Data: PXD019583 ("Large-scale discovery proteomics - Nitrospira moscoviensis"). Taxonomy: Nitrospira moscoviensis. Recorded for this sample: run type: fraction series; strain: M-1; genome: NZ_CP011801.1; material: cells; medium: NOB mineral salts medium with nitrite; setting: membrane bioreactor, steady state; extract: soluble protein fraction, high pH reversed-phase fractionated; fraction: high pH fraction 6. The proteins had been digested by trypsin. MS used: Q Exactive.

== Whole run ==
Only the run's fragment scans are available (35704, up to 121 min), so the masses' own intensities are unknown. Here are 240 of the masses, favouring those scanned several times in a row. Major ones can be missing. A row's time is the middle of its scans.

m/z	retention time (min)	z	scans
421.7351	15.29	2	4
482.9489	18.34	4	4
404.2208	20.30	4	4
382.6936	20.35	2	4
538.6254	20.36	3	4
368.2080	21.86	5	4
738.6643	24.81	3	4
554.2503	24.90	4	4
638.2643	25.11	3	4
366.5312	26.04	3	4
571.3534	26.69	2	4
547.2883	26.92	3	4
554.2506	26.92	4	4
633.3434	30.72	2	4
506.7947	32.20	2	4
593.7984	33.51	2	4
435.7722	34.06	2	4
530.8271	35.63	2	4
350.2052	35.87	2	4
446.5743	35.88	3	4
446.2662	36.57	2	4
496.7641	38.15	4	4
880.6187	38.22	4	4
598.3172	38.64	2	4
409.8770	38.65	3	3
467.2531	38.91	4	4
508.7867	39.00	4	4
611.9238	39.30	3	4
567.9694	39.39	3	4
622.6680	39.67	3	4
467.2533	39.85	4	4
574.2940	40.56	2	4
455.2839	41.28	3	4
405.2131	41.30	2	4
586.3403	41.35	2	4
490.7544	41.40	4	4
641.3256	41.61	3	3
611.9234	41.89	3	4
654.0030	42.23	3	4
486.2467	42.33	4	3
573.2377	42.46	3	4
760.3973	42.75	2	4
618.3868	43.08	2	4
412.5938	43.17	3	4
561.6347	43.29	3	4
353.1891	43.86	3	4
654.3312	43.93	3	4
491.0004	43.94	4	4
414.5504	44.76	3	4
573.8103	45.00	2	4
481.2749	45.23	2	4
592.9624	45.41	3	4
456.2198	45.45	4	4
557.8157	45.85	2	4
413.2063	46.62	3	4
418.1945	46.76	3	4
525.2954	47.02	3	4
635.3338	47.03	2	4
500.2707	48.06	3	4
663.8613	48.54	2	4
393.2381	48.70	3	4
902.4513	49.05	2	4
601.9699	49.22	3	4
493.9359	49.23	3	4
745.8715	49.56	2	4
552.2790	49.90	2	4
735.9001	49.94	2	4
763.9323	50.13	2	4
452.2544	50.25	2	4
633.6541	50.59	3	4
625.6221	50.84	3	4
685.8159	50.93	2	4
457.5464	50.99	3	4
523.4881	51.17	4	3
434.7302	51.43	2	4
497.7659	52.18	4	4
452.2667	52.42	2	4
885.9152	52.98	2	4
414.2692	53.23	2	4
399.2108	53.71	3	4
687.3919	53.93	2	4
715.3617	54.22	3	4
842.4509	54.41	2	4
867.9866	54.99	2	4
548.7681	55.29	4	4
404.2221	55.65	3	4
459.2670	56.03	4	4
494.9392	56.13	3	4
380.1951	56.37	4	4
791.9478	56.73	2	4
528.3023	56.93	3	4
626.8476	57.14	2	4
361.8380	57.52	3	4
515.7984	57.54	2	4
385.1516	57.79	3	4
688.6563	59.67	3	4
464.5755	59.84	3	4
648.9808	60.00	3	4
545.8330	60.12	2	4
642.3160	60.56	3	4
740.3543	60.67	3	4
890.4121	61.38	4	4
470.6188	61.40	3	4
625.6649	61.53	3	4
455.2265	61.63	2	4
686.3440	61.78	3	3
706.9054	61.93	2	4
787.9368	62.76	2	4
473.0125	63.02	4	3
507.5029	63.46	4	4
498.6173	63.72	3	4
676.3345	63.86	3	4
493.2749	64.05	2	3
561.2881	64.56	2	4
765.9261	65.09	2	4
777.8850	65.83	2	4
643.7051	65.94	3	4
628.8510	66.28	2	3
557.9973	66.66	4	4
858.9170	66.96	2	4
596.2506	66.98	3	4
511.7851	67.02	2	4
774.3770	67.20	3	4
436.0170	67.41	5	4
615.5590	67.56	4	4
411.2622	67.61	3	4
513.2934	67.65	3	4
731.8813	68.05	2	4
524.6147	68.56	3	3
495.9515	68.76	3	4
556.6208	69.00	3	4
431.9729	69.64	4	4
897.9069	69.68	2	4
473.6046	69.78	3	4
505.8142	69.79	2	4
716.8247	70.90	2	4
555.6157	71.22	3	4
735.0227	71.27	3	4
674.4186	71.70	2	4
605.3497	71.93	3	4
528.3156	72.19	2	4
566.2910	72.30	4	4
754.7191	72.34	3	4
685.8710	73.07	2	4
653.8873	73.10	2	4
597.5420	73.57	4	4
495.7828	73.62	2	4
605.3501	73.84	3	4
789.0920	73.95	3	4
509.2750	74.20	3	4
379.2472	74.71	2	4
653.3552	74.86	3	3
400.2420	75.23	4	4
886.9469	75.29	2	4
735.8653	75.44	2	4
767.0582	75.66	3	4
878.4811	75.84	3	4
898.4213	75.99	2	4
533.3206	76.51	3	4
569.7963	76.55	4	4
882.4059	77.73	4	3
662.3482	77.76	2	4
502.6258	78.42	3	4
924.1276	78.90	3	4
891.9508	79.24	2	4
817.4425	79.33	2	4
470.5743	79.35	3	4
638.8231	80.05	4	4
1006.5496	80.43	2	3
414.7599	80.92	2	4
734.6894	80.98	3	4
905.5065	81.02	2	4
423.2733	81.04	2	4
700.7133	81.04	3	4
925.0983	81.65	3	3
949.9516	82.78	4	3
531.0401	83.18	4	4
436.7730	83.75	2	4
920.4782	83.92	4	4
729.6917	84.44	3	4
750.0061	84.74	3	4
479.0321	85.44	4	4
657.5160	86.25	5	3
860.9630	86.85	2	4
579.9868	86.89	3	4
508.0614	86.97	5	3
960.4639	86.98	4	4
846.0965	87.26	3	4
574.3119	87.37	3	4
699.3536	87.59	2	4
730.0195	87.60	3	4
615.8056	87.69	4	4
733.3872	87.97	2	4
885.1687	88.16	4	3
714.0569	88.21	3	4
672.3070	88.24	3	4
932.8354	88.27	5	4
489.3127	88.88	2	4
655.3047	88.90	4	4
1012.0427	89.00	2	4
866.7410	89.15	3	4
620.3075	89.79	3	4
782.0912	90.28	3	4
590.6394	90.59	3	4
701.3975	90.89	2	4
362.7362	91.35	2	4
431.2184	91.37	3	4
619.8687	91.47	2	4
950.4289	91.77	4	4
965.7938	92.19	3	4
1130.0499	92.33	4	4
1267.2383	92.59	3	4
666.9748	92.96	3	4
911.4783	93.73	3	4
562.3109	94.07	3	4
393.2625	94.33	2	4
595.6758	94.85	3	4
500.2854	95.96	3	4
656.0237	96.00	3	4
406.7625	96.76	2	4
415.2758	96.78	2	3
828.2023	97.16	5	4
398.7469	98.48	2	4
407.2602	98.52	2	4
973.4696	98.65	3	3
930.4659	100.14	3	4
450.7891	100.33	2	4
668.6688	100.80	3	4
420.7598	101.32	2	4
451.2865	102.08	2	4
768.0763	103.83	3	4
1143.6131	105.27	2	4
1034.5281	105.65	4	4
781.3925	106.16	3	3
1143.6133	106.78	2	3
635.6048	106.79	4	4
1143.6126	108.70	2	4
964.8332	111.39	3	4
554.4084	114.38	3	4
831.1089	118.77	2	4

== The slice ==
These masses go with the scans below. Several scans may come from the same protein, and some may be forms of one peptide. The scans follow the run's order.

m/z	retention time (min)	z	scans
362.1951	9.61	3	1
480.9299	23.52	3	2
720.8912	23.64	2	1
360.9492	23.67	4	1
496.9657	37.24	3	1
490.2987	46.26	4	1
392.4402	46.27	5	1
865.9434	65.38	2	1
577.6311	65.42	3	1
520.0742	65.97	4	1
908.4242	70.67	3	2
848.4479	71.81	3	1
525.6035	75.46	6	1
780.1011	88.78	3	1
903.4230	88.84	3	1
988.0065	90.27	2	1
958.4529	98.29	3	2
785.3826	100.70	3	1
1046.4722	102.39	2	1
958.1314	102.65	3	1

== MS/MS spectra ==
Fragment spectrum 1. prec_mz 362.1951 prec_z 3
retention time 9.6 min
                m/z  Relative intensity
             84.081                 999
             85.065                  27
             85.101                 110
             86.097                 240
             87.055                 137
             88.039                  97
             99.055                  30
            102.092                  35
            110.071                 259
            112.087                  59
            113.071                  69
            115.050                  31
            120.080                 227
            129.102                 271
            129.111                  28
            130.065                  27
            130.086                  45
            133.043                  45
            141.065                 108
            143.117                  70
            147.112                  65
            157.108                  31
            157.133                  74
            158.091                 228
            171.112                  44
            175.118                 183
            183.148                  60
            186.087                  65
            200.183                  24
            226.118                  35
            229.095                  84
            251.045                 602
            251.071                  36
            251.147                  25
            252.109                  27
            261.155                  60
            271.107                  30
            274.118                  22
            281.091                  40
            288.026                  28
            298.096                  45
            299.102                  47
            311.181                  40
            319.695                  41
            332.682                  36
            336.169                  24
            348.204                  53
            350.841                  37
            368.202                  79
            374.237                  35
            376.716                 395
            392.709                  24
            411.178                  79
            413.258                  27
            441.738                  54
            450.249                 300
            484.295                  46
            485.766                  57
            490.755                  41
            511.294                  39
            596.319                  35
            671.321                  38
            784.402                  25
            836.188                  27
Fragment matches:
- y(1) +R, 175.12
- y(5)^2, 319.70
- y(6)^2 +G, 348.20
- y(7)^2 +G, 376.72
- y(8)^2 +F, 450.25
- y(9)^2 +A, 485.77
- b(2) +NA, 186.09
- y(1)-18, 157.11
- y(3)-17, 413.26
- y(4)-17, 484.30
- y(5)-17^2, 311.18
- y(7)-17^2, 368.20
- y(8)-17^2, 441.74
- a(1), 87.06
- a(2), 158.09
- int GGH, 252.11
- imm. H, 110.07
- imm. R-17, 112.09
- imm. F, 120.08
Rank 1: NAFGGHAVRR
Certainty: 0.99

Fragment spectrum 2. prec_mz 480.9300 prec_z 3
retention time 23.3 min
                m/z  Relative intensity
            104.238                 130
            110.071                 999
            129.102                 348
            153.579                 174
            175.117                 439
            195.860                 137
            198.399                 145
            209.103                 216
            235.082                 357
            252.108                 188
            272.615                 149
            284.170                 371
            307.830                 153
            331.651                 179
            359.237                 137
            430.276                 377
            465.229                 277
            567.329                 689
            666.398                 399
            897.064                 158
Fragment matches:
- y(1) +R, 175.12
- y(3) +AL, 359.24
- y(4) +A, 430.28
- y(5) +H, 567.33
- y(5)^2, 284.17
- y(6) +V, 666.40
- b(2) +NH, 252.11
- b(6)^2, 331.65
- b(2)-17, 235.08
- int HA, 209.10
- imm. H, 110.07
Rank 1: NHTATHLVHAALR
Certainty: 0.99

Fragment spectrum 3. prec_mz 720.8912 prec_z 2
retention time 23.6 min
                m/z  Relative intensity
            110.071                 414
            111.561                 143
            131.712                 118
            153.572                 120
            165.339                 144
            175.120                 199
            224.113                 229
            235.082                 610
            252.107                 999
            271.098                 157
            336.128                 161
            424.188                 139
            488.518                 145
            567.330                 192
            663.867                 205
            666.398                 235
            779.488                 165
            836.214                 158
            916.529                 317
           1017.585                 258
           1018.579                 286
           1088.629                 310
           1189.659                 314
The same neutral mass as scan 2, in a different charge state and at about the same time. Shared peaks include scan 2's b(2), y(1), y(5) and y(6).
Fragment matches:
- y(1) +R, 175.12
- y(5), 567.33
- y(6) +V, 666.40
- y(7) +L, 779.49
- y(8) +H, 916.53
- y(9) +T, 1017.59
- y(10) +A, 1088.63
- y(11) +T, 1189.66
- y(12)^2 +H, 663.87
- b(2) +NH, 252.11
- b(4) +TA, 424.19
- b(2)-17, 235.08
- b(3)-17, 336.13
- a(2), 224.11
- imm. H, 110.07
- y(9)+i, 1018.58
Rank 1: NHTATHLVHAALR
Certainty: 0.99

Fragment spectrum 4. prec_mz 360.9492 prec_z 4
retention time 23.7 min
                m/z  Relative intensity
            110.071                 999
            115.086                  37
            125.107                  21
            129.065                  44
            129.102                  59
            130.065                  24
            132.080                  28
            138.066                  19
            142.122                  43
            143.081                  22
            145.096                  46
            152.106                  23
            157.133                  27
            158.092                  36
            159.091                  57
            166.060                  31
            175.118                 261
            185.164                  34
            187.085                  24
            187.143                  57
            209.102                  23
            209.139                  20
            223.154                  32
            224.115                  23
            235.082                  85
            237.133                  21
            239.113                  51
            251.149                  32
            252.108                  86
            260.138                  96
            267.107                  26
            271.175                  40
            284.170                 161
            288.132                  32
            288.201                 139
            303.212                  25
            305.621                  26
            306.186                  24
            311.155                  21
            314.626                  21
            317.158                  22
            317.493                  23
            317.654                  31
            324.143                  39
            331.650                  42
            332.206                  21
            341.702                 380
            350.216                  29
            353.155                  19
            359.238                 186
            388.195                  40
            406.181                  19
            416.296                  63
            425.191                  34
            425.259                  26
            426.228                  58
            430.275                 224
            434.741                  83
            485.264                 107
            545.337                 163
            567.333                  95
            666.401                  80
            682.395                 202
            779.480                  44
The same neutral mass as scan 3, in a different charge state and at about the same time. Recurring here: scan 3's b(2), y(1), y(5), y(6) and y(7).
Fragment matches:
- y(1) +R, 175.12
- y(2) +L, 288.20
- y(3) +A, 359.24
- y(4) +A, 430.28
- y(5) +H, 567.33
- y(5)^2, 284.17
- y(6) +V, 666.40
- y(7) +L, 779.48
- y(8)^3 +H, 306.19
- b(2) +NH, 252.11
- b(3) +T, 353.16
- b(6)^2 +ATH, 331.65
- b(7)^2 +L, 388.20
- y(1)-17, 158.09
- y(2)-17, 271.18
- b(2)-17, 235.08
- b(4)-18, 406.18
- a(2), 224.12
- int AA-28, 115.09
- int AA, 143.08
- int HA, 209.10
- int VH-28, 209.14
- int HL-28, 223.15
- int VH, 237.13
- int HT, 239.11
- int HL, 251.15
- int HLV, 350.22
- imm. H, 110.07
Rank 1: NHTATHLVHAALR
Certainty: 0.99

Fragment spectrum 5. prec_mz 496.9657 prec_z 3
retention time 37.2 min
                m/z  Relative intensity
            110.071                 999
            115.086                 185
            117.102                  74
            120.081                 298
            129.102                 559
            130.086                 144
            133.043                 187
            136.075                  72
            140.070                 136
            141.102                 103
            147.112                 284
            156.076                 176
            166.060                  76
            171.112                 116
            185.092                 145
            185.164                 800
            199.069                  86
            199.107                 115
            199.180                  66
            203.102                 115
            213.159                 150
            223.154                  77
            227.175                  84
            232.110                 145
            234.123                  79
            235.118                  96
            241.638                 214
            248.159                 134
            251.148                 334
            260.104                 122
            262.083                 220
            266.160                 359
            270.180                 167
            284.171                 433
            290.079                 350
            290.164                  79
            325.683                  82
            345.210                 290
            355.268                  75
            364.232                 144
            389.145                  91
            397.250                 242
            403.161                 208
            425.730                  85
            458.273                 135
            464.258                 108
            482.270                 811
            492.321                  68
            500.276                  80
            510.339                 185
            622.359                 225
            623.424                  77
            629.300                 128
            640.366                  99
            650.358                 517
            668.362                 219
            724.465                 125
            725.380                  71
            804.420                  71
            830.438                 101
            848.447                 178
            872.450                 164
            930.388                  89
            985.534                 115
Fragment matches:
- y(1) +K, 147.11
- y(2) +H, 284.17
- y(3) +L, 397.25
- y(4) +I, 510.34
- y(5) +L, 623.42
- y(6) +T, 724.47
- b(4), 500.28
- b(6) +PA, 668.36
- y(1)-18, 129.10
- y(1)-17, 130.09
- y(2)-18, 266.16
- b(4)-18, 482.27
- b(4)-18^2, 241.64
- b(5)-18^2, 290.16
- b(6)-18, 650.36
- b(6)-18^2, 325.68
- b(8)-18, 848.45
- a(2), 203.10
- int ILH, 364.23
- imm. H, 110.07
Rank 1: ETIRPAPTLILHK
Certainty: 0.99

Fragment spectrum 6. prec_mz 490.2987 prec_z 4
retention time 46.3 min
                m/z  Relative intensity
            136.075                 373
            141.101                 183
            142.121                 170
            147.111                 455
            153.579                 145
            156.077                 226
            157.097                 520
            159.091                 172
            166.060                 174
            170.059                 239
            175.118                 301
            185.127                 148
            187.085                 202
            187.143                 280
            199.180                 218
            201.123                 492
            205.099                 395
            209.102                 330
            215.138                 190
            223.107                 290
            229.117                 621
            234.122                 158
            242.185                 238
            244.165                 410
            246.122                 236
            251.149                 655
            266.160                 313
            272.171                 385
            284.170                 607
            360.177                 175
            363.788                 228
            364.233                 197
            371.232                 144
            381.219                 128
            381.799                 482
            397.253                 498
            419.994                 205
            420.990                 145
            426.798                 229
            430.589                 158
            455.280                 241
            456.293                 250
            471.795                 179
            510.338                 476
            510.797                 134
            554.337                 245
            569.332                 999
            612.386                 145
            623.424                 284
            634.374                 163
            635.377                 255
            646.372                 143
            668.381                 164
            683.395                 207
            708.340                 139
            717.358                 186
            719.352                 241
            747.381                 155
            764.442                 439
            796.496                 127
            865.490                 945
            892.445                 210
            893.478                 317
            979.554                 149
Relative to scan 5, this peptide measures about 469.29 Da heavier. Shared peaks include scan 5's y(1), y(2), y(3), y(4) and y(5).
Fragment matches:
- y(1) +K, 147.11
- y(2) +H, 284.17
- y(3) +L, 397.25
- y(4) +I, 510.34
- y(5) +L, 623.42
- b(2) +VE, 229.12
- b(10)^2, 569.33
- b(12)^2 +PT, 668.38
- y(2)-18, 266.16
- a(2), 201.12
- int ILH, 364.23
Rank 1: VEIKETIRPAPTLILHK
Certainty: 0.90

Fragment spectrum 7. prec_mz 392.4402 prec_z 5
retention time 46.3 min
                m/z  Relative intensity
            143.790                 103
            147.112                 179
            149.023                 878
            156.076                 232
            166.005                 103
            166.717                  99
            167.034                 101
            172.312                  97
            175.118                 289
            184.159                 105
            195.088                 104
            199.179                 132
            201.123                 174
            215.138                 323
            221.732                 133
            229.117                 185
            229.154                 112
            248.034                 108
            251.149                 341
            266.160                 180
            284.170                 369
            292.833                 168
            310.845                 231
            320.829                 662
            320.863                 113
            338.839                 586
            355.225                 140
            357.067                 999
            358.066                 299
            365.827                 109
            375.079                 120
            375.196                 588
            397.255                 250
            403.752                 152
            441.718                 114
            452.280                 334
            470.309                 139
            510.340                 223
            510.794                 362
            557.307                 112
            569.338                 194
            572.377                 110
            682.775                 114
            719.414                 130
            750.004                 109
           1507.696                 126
Same neutral mass as scan 6, at another charge and at about the same time. Recurring here: that scan's b(2), b(10)^2, y(1), y(2), y(3) and y(4).
Fragment matches:
- y(1) +K, 147.11
- y(2) +H, 284.17
- y(3) +L, 397.26
- y(4) +I, 510.34
- b(2) +VE, 229.12
- b(10)^2, 569.34
- y(2)-18, 266.16
- b(4)-18, 452.28
- a(2), 201.12
Rank 1: VEIKETIRPAPTLILHK
Certainty: 0.90

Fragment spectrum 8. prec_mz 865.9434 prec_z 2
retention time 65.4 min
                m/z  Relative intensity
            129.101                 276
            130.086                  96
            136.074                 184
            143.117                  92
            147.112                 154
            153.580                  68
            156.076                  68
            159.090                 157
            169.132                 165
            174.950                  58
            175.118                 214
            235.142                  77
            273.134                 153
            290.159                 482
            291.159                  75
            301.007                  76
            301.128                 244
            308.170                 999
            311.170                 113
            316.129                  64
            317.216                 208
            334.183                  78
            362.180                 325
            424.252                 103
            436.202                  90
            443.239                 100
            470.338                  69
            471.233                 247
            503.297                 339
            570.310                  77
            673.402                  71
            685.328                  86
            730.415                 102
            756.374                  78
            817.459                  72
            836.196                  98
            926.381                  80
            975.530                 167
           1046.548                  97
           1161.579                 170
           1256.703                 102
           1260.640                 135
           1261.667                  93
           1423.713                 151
Fragment matches:
- y(1) +K, 147.11
- y(3) +GL, 317.22
- y(4) +W, 503.30
- y(6) +GI, 673.40
- y(7) +G, 730.42
- y(8) +S, 817.46
- y(10) +GT, 975.53
- y(11) +A, 1046.55
- y(12) +D, 1161.58
- y(13) +V, 1260.64
- y(14) +Y, 1423.71
- b(3) +GIH, 308.17
- b(4) +Y, 471.23
- b(5) +V, 570.31
- b(6) +D, 685.33
- b(7) +A, 756.37
- y(1)-18, 129.10
- y(1)-17, 130.09
- b(3)-18, 290.16
- a(2), 143.12
- a(4), 443.24
- int HY-28, 273.13
- int HY, 301.13
- imm. Y, 136.07
- imm. W, 159.09
Rank 1: GIHYVDAGTSGGIWGLK
Certainty: 0.99

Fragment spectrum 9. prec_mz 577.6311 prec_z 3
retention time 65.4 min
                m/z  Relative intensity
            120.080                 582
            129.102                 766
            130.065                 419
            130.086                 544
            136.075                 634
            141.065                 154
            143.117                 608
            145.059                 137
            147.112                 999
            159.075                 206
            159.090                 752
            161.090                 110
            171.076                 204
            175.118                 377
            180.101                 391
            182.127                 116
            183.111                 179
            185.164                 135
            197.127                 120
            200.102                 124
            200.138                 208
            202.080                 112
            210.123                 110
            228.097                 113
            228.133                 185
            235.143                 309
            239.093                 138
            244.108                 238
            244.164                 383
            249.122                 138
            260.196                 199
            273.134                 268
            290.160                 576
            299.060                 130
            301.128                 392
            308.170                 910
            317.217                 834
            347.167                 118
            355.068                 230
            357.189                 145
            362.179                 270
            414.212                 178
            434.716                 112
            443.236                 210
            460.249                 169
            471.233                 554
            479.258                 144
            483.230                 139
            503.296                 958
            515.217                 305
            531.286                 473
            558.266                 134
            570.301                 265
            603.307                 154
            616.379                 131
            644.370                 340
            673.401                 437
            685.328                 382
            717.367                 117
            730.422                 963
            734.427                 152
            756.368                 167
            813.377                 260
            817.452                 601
Same neutral mass as scan 8, at another charge and at about the same time. Recurring here: scan 8's b(6), b(7), y(1), y(3), y(4), y(6), y(7) and y(8).
Fragment matches:
- y(1) +K, 147.11
- y(2) +L, 260.20
- y(3) +G, 317.22
- y(4) +W, 503.30
- y(5) +I, 616.38
- y(6) +G, 673.40
- y(7) +G, 730.42
- y(8) +S, 817.45
- b(3) +GIH, 308.17
- b(4) +Y, 471.23
- b(5) +V, 570.30
- b(6) +D, 685.33
- b(7) +A, 756.37
- y(1)-18, 129.10
- y(1)-17, 130.09
- y(10)-18^2, 479.26
- b(3)-18, 290.16
- a(2), 143.12
- a(4), 443.24
- int GT-18, 141.07
- int SG, 145.06
- int GT, 159.08
- int SGG, 202.08
- int GGI, 228.13
- int WG, 244.11
- int HY-28, 273.13
- int HY, 301.13
- int GIW, 357.19
- int IHY, 414.21
- imm. Y, 136.08
- imm. W, 159.09
Rank 1: GIHYVDAGTSGGIWGLK
Certainty: 0.99

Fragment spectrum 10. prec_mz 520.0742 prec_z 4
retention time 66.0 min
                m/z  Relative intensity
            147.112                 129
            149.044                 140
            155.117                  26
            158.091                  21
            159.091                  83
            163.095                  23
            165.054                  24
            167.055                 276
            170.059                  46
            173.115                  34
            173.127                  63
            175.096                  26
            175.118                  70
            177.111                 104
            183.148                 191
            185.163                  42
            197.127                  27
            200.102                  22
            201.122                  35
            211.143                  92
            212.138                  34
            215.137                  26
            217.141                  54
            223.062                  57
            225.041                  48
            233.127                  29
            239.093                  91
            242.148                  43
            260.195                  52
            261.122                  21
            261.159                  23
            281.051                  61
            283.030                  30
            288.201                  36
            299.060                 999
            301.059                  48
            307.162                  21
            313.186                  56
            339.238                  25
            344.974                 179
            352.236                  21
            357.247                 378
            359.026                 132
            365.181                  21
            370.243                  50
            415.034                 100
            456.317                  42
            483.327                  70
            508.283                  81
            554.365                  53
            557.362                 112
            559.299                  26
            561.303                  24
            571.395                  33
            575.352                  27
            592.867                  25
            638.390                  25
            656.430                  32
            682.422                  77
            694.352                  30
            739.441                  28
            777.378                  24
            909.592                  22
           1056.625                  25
Fragment matches: none
Rank 1: unidentified

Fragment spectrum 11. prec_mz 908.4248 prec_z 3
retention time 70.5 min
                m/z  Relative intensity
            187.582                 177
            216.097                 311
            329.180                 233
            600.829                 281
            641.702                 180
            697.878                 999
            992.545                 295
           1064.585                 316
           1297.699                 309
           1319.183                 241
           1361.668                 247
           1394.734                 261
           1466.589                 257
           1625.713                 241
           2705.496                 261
Fragment matches:
- b(2) +TN, 216.10
- b(3) +L, 329.18
Rank 1: TNLPDFGTVTVHYM(ox)PDQEC(cam)LELK
Certainty: 0.60
Other contenders: IKDC(cam)DGMYMVDPPHATGALVAAAYR picked at isotope +1, 0.05
The evidence is split between these peptides.

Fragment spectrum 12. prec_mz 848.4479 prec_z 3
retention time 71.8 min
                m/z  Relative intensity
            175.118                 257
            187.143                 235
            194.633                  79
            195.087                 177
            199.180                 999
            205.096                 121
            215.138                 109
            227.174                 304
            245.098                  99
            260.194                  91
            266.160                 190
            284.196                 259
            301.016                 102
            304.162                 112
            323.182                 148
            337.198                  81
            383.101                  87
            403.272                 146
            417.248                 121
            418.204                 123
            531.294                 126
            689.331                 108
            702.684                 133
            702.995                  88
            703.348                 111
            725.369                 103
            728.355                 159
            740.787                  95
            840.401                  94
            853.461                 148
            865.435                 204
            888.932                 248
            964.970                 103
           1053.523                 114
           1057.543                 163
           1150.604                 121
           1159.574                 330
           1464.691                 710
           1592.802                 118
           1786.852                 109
Fragment matches:
- y(2) +LK, 260.19
- y(6), 728.36
- y(12), 1464.69
- y(13) +K, 1592.80
- y(14)^2 +H, 865.44
- y(15) +G, 1786.85
- b(2) +LI, 227.17
- b(3) +G, 284.20
- a(2), 199.18
- int GH, 195.09
- int GF, 205.10
- int HK, 266.16
- int GFV, 304.16
- int GHK, 323.18
- int IGFV, 417.25
- int GFVN, 418.20
Rank 1: LIGFVNLGHKPSLEFYSHDELK
Certainty: 0.90

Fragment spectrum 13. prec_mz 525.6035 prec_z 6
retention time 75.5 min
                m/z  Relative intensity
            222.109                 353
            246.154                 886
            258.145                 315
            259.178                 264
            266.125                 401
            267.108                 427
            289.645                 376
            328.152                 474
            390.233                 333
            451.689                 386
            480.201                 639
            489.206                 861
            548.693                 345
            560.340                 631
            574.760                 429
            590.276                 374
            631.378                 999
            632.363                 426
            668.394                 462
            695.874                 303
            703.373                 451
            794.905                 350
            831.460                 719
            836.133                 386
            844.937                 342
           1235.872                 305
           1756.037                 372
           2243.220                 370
Fragment matches:
- y(2) +AR, 246.15
- y(7), 703.37
- y(14)^2, 794.91
- b(2) +HE, 267.11
- b(10)^2, 489.21
- b(9)-18^2, 451.69
- b(10)-18^2, 480.20
- int GLS, 258.15
- int HAG, 266.13
Rank 1: HESAEHAGTGLGLSIVHQIIQEHAGTVEAR picked at isotope +1
Certainty: 0.60

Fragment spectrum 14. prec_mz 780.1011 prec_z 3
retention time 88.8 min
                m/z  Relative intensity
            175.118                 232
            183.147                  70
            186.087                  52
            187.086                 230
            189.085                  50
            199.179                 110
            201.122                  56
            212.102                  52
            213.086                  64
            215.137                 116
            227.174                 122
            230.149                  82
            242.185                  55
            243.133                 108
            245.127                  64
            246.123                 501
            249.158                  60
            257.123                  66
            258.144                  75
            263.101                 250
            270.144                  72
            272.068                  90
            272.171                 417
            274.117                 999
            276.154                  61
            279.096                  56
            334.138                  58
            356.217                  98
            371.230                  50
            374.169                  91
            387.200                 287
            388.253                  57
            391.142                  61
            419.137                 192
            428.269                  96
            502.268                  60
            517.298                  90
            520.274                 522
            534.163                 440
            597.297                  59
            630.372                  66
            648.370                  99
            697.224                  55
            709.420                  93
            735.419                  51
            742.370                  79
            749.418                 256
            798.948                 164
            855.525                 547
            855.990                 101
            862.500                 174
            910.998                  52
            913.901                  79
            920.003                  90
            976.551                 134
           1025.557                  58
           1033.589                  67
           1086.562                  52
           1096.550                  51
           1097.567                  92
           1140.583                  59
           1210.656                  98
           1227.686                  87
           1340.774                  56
Fragment matches:
- y(3) +QLK, 388.25
- y(4) +E, 517.30
- y(5) +L, 630.37
- y(7) +PK, 855.53
- y(7)^2, 428.27
- y(10) +KED, 1227.69
- y(11) +L, 1340.77
- y(15)^2, 798.95
- y(17)^2 +EL, 920.00
- y(18)^2 +L, 976.55
- b(2) +SW, 274.12
- b(3) +L, 387.20
- y(2)-18, 242.19
- y(3)-17, 371.23
- y(10)-17, 1210.66
- y(17)-18^2, 911.00
- a(2), 246.12
- int GAG, 186.09
- int GAGA, 257.12
- int LLE, 356.22
- int PKLEQL, 709.42
Rank 1: SWLLELGAGALKEDPKLEQLK
Certainty: 0.99

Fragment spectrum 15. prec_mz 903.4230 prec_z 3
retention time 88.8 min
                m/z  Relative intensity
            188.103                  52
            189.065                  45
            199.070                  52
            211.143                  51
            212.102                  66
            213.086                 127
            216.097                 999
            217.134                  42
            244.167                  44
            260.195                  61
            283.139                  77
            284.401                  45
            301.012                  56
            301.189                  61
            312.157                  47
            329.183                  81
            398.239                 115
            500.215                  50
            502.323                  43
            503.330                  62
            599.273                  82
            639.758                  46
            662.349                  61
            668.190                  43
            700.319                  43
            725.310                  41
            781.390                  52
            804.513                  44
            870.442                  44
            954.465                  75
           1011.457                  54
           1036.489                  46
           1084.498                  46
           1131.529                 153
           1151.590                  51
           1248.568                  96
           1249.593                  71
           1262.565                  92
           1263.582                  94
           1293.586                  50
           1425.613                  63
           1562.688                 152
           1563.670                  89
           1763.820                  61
Fragment matches:
- y(2) +LK, 260.20
- y(4) +LE, 502.32
- y(5) +C(cam), 662.35
- y(9), 1131.53
- y(10) +M, 1262.57
- y(11) +Y, 1425.61
- y(12) +H, 1562.69
- b(2) +TN, 216.10
- b(3) +L, 329.18
- b(2)-17, 199.07
- b(3)-17, 312.16
- a(2), 188.10
- a(3), 301.19
- int LP, 211.14
- int PD, 213.09
- y(4)+i, 503.33
Rank 1: TNLPDFGTVTVHYMPDQEC(cam)LELK picked at isotope +1
Certainty: 0.75

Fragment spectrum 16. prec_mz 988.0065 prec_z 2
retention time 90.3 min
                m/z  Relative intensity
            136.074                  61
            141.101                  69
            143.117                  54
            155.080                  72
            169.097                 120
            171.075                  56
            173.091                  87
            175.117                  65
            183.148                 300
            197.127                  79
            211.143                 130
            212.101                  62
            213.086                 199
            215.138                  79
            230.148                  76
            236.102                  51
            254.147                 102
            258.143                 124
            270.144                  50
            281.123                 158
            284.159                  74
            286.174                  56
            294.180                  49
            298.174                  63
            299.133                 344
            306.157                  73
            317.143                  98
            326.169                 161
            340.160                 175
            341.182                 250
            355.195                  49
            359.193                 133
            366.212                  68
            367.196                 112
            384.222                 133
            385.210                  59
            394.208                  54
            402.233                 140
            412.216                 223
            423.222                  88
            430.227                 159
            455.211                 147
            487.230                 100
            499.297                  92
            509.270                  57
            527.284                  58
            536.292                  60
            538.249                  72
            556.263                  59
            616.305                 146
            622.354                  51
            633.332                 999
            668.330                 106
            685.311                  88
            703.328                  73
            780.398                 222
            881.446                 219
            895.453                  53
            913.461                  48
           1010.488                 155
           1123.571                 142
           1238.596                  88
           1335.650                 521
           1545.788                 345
Fragment matches:
- y(2) +FK, 294.18
- y(5) +PNQ, 633.33
- y(6) +F, 780.40
- y(7) +T, 881.45
- y(8) +E, 1010.49
- y(9) +I, 1123.57
- y(10) +D, 1238.60
- y(11) +P, 1335.65
- y(11)^2, 668.33
- y(13) +PL, 1545.79
- b(3) +SGI, 258.14
- b(4) +T, 359.19
- b(5) +A, 430.23
- b(6) +P, 527.28
- y(5)-17, 616.31
- b(4)-18, 341.18
- b(5)-18, 412.22
- b(6)-18, 509.27
- b(7)-18, 622.35
- a(3), 230.15
- a(5), 402.23
- int AP-28, 141.10
- int TA-18, 155.08
- int AP, 169.10
- int TA, 173.09
- int PL-28, 183.15
- int IT-18, 197.13
- int PL, 211.14
- int PN, 212.10
- int PD, 213.09
- int IT, 215.14
- int TAP, 270.14
- int ITA, 286.17
- int LPD, 326.17
- int PNQ, 340.16
- int PLPD, 423.22
- int PDIE, 455.21
- int FPNQ, 487.23
- int PDIETF, 703.33
Rank 1: SGITAPLPDIETFPNQFK
Certainty: 0.99

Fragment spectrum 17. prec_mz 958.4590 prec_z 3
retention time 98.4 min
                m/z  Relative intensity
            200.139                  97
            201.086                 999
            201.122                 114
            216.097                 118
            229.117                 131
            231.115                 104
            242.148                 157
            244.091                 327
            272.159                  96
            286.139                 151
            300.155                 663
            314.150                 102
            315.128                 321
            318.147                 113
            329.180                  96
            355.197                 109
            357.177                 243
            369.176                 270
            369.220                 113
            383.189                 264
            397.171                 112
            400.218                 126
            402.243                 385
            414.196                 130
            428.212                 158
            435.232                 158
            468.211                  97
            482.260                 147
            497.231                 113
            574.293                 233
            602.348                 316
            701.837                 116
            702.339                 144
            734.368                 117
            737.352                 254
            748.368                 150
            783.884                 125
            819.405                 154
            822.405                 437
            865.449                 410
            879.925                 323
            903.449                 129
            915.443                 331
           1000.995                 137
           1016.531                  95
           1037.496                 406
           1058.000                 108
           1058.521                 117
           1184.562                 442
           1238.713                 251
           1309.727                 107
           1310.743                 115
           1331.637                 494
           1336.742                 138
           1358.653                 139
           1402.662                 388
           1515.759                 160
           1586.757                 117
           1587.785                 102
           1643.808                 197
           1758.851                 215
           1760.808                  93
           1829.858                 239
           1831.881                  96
Fragment matches:
- y(3) +QVR, 402.24
- y(5) +GD, 574.29
- y(6) +Y, 737.35
- y(6)^2, 369.18
- y(7) +K, 865.45
- y(9) +GD, 1037.50
- y(10) +F, 1184.56
- y(11) +F, 1331.64
- y(12) +A, 1402.66
- y(12)^2, 701.84
- y(13) +L, 1515.76
- y(14) +A, 1586.76
- y(15) +G, 1643.81
- y(15)^2, 822.41
- y(16) +N(deam), 1758.85
- y(16)^2, 879.93
- y(17) +A, 1829.86
- y(17)^2, 915.44
- y(20)^2 +DAV, 1058.00
- b(2) +AE, 201.09
- b(3) +V, 300.16
- a(3), 272.16
- int SL, 201.12
- int QD-28, 216.10
- int EV, 229.12
- int VM, 231.12
- int LQ, 242.15
- int QD, 244.09
- int DAV, 286.14
- int QDA, 315.13
- int VMS, 318.15
- int SLQ, 329.18
- int LQD, 357.18
- int QDAV, 414.20
- int LQDA, 428.21
- y(12)^2+i, 702.34
Rank 1: AEVMSLQDAVAN(deam)GALAFFGDKYGDQVR
Certainty: 0.99

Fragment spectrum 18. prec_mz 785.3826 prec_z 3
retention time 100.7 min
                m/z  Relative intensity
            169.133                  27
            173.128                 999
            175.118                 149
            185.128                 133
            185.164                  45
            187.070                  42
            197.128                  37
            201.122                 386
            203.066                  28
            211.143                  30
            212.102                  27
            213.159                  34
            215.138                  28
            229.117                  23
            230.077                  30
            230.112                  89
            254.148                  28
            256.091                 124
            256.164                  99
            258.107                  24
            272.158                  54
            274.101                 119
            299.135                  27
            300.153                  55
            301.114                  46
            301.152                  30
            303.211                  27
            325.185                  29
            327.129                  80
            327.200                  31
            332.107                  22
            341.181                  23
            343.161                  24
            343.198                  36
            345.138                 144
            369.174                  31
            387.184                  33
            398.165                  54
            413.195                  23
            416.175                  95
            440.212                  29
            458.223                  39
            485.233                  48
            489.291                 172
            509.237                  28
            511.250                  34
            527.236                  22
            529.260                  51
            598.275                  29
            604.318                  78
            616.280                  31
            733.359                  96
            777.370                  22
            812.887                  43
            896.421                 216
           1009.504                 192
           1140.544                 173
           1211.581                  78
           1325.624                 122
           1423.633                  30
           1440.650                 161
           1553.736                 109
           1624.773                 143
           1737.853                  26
Fragment matches:
- y(1) +R, 175.12
- y(2) +K, 303.21
- y(3) +W, 489.29
- y(4) +D, 604.32
- y(5) +E, 733.36
- y(6) +Y, 896.42
- y(7) +L, 1009.50
- y(8) +M, 1140.54
- y(9) +A, 1211.58
- y(10) +N, 1325.62
- y(11) +D, 1440.65
- y(12) +L, 1553.74
- y(12)^2, 777.37
- y(13) +A, 1624.77
- y(13)^2, 812.89
- y(14) +I, 1737.85
- b(2) +SL, 201.12
- b(3) +A, 272.16
- b(4) +D, 387.18
- y(11)-17, 1423.63
- b(3)-18, 254.15
- b(4)-18, 369.17
- b(7)-18, 598.28
- a(2), 173.13
- int LA, 185.13
- int AD, 187.07
- int DS, 203.07
- int SAA-18, 212.10
- int LD, 229.12
- int DN, 230.08
- int SAA, 230.11
- int ADS-18, 256.09
- int AAI, 256.16
- int ADS, 274.10
- int LAD, 300.15
- int DNA, 301.11
- int AAIA, 327.20
- int LDN, 343.16
- int SAAI, 343.20
- int ADSA, 345.14
Rank 1: SLADSAAIALDNAMLYEDWKR picked at isotope +1
Certainty: 0.95

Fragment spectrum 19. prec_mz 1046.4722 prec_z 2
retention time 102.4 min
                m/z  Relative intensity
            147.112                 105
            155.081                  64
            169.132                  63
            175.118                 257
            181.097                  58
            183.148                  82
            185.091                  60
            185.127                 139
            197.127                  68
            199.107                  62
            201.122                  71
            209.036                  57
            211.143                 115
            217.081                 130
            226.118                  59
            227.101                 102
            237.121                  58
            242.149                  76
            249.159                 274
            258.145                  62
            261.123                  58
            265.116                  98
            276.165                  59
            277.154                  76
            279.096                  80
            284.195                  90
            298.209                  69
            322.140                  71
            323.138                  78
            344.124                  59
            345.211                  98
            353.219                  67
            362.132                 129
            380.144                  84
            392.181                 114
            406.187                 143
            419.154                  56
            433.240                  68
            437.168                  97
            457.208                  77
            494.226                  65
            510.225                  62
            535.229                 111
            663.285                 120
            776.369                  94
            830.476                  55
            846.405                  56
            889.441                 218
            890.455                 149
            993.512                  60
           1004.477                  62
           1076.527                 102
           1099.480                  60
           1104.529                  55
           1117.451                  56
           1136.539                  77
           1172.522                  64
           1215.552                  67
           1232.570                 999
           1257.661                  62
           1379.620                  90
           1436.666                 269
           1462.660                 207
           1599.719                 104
Fragment matches:
- y(1) +R, 175.12
- y(3) +AC(cam), 406.19
- y(4) +E, 535.23
- y(5) +Q, 663.29
- y(6) +I, 776.37
- y(7) +L, 889.44
- y(8) +D, 1004.48
- y(10) +PM, 1232.57
- y(11) +F, 1379.62
- y(12) +G, 1436.67
- y(13) +Y, 1599.72
- b(2) +LY, 277.15
- b(3) +D, 392.18
- y(8)-17^2, 494.23
- y(10)-17, 1215.55
- a(2), 249.16
- int DT, 217.08
- int TY-28, 237.12
- int IQ, 242.15
- int TY, 265.12
- int YD, 279.10
- int TYG, 322.14
- int PMD, 344.12
- int YDT-18, 362.13
- int YDT, 380.14
- int PMDL, 457.21
Rank 1: LYDTYGFPMDLIQEAC(cam)R
Certainty: 0.99

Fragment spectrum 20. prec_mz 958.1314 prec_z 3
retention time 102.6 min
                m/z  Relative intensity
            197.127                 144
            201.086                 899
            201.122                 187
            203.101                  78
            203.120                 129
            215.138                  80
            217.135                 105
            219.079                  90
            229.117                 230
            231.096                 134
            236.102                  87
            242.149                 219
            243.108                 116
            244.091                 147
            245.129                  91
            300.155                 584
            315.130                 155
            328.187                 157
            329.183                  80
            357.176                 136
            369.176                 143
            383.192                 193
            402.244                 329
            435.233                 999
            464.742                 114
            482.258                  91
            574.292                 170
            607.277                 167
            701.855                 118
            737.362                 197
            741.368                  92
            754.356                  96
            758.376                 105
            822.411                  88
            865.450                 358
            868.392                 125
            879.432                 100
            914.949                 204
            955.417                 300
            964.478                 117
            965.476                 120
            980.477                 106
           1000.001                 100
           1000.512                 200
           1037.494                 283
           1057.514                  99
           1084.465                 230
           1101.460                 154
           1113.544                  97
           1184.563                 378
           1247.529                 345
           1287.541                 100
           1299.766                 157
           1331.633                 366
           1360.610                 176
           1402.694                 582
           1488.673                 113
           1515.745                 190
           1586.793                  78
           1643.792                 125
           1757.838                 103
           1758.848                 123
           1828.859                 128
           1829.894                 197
Compared with scan 17, this peptide measures about 0.98 Da lighter. The peaks in common include that scan's y(6)^2, y(7), y(9), y(10), y(11), y(13), y(15) and y(15)^2. Shifted by that mass, divided by the ion's charge: that scan's y(16) to 1757.84, y(16)^2 to 879.43, y(17)^2 to 914.95, y(20)^2 to 1057.51.
Fragment matches:
- y(3) +QVR, 402.24
- y(5) +GD, 574.29
- y(6) +Y, 737.36
- y(6)^2, 369.18
- y(7) +K, 865.45
- y(8) +D, 980.48
- y(9) +G, 1037.49
- y(10) +F, 1184.56
- y(11) +F, 1331.63
- y(13) +LA, 1515.75
- y(13)^2, 758.38
- y(14) +A, 1586.79
- y(15) +G, 1643.79
- y(15)^2, 822.41
- y(16) +N, 1757.84
- y(16)^2, 879.43
- y(17)^2 +A, 914.95
- y(18)^2 +V, 964.48
- y(19)^2 +A, 1000.00
- y(20)^2 +D, 1057.51
- b(2) +AE, 201.09
- b(3) +V, 300.16
- b(7)-18, 741.37
- int SL, 201.12
- int MS, 219.08
- int EV, 229.12
- int LQ, 242.15
- int ANG, 243.11
- int QD, 244.09
- int QDA, 315.13
- int SLQ, 329.18
- int LQD, 357.18
- y(19)^2+i, 1000.51
- y(16)+i, 1758.85
Rank 1: AEVMSLQDAVANGALAFFGDKYGDQVR
Certainty: 0.99

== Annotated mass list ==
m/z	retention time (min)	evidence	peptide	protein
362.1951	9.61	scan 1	NAFGGHAVRR	gnd
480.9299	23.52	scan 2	NHTATHLVHAALR	alaS
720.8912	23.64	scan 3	NHTATHLVHAALR	alaS
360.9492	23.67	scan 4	NHTATHLVHAALR	alaS
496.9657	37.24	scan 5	ETIRPAPTLILHK	alaS
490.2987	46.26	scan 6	VEIKETIRPAPTLILHK	alaS
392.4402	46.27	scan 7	VEIKETIRPAPTLILHK	alaS
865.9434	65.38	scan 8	GIHYVDAGTSGGIWGLK	gnd
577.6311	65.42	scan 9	GIHYVDAGTSGGIWGLK	gnd
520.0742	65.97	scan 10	unlabelled	-
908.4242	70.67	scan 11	TNLPDFGTVTVHYM(ox)PDQEC(cam)LELK (uncertain)	queF, if the peptide is right
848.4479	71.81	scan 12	LIGFVNLGHKPSLEFYSHDELK	histidine kinase (A0A0K2GAB1)
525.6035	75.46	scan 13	HESAEHAGTGLGLSIVHQIIQEHAGTVEAR picked at isotope +1 (uncertain)	histidine kinase (A0A0K2GAB1), if the peptide is right
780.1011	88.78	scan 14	SWLLELGAGALKEDPKLEQLK	gnd
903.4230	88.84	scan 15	TNLPDFGTVTVHYMPDQEC(cam)LELK picked at isotope +1 (uncertain)	queF, if the peptide is right
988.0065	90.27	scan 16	SGITAPLPDIETFPNQFK	queF
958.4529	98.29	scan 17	AEVMSLQDAVAN(deam)GALAFFGDKYGDQVR	alaS
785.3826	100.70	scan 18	SLADSAAIALDNAMLYEDWKR picked at isotope +1	histidine kinase (A0A0K2GAB1)
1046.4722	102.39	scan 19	LYDTYGFPMDLIQEAC(cam)R	alaS
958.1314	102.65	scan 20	AEVMSLQDAVANGALAFFGDKYGDQVR	alaS

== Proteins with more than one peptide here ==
- Scans 1, 8, 9 and 14: 3 peptides of 6-phosphogluconate dehydrogenase (Decarboxylating) (gnd, A0A0K2GAZ1). These scans cover residues 112-128, 216-236 and 288-297 of its 297 residues.
- Scans 2, 3, 4, 5, 6, 7, 17, 19 and 20: 5 peptides of Alanine--tRNA ligase (alaS, A0A0K2GD80). These scans cover residues 393-409, 519-535, 564-576 and 629-655 of its 877 residues.
- Scans 12 and 18: 2 peptides of histidine kinase (NITMOv2_1387, A0A0K2GAB1). These scans cover residues 427-448 and 452-472 of its 747 residues. Scan 13 may belong here too.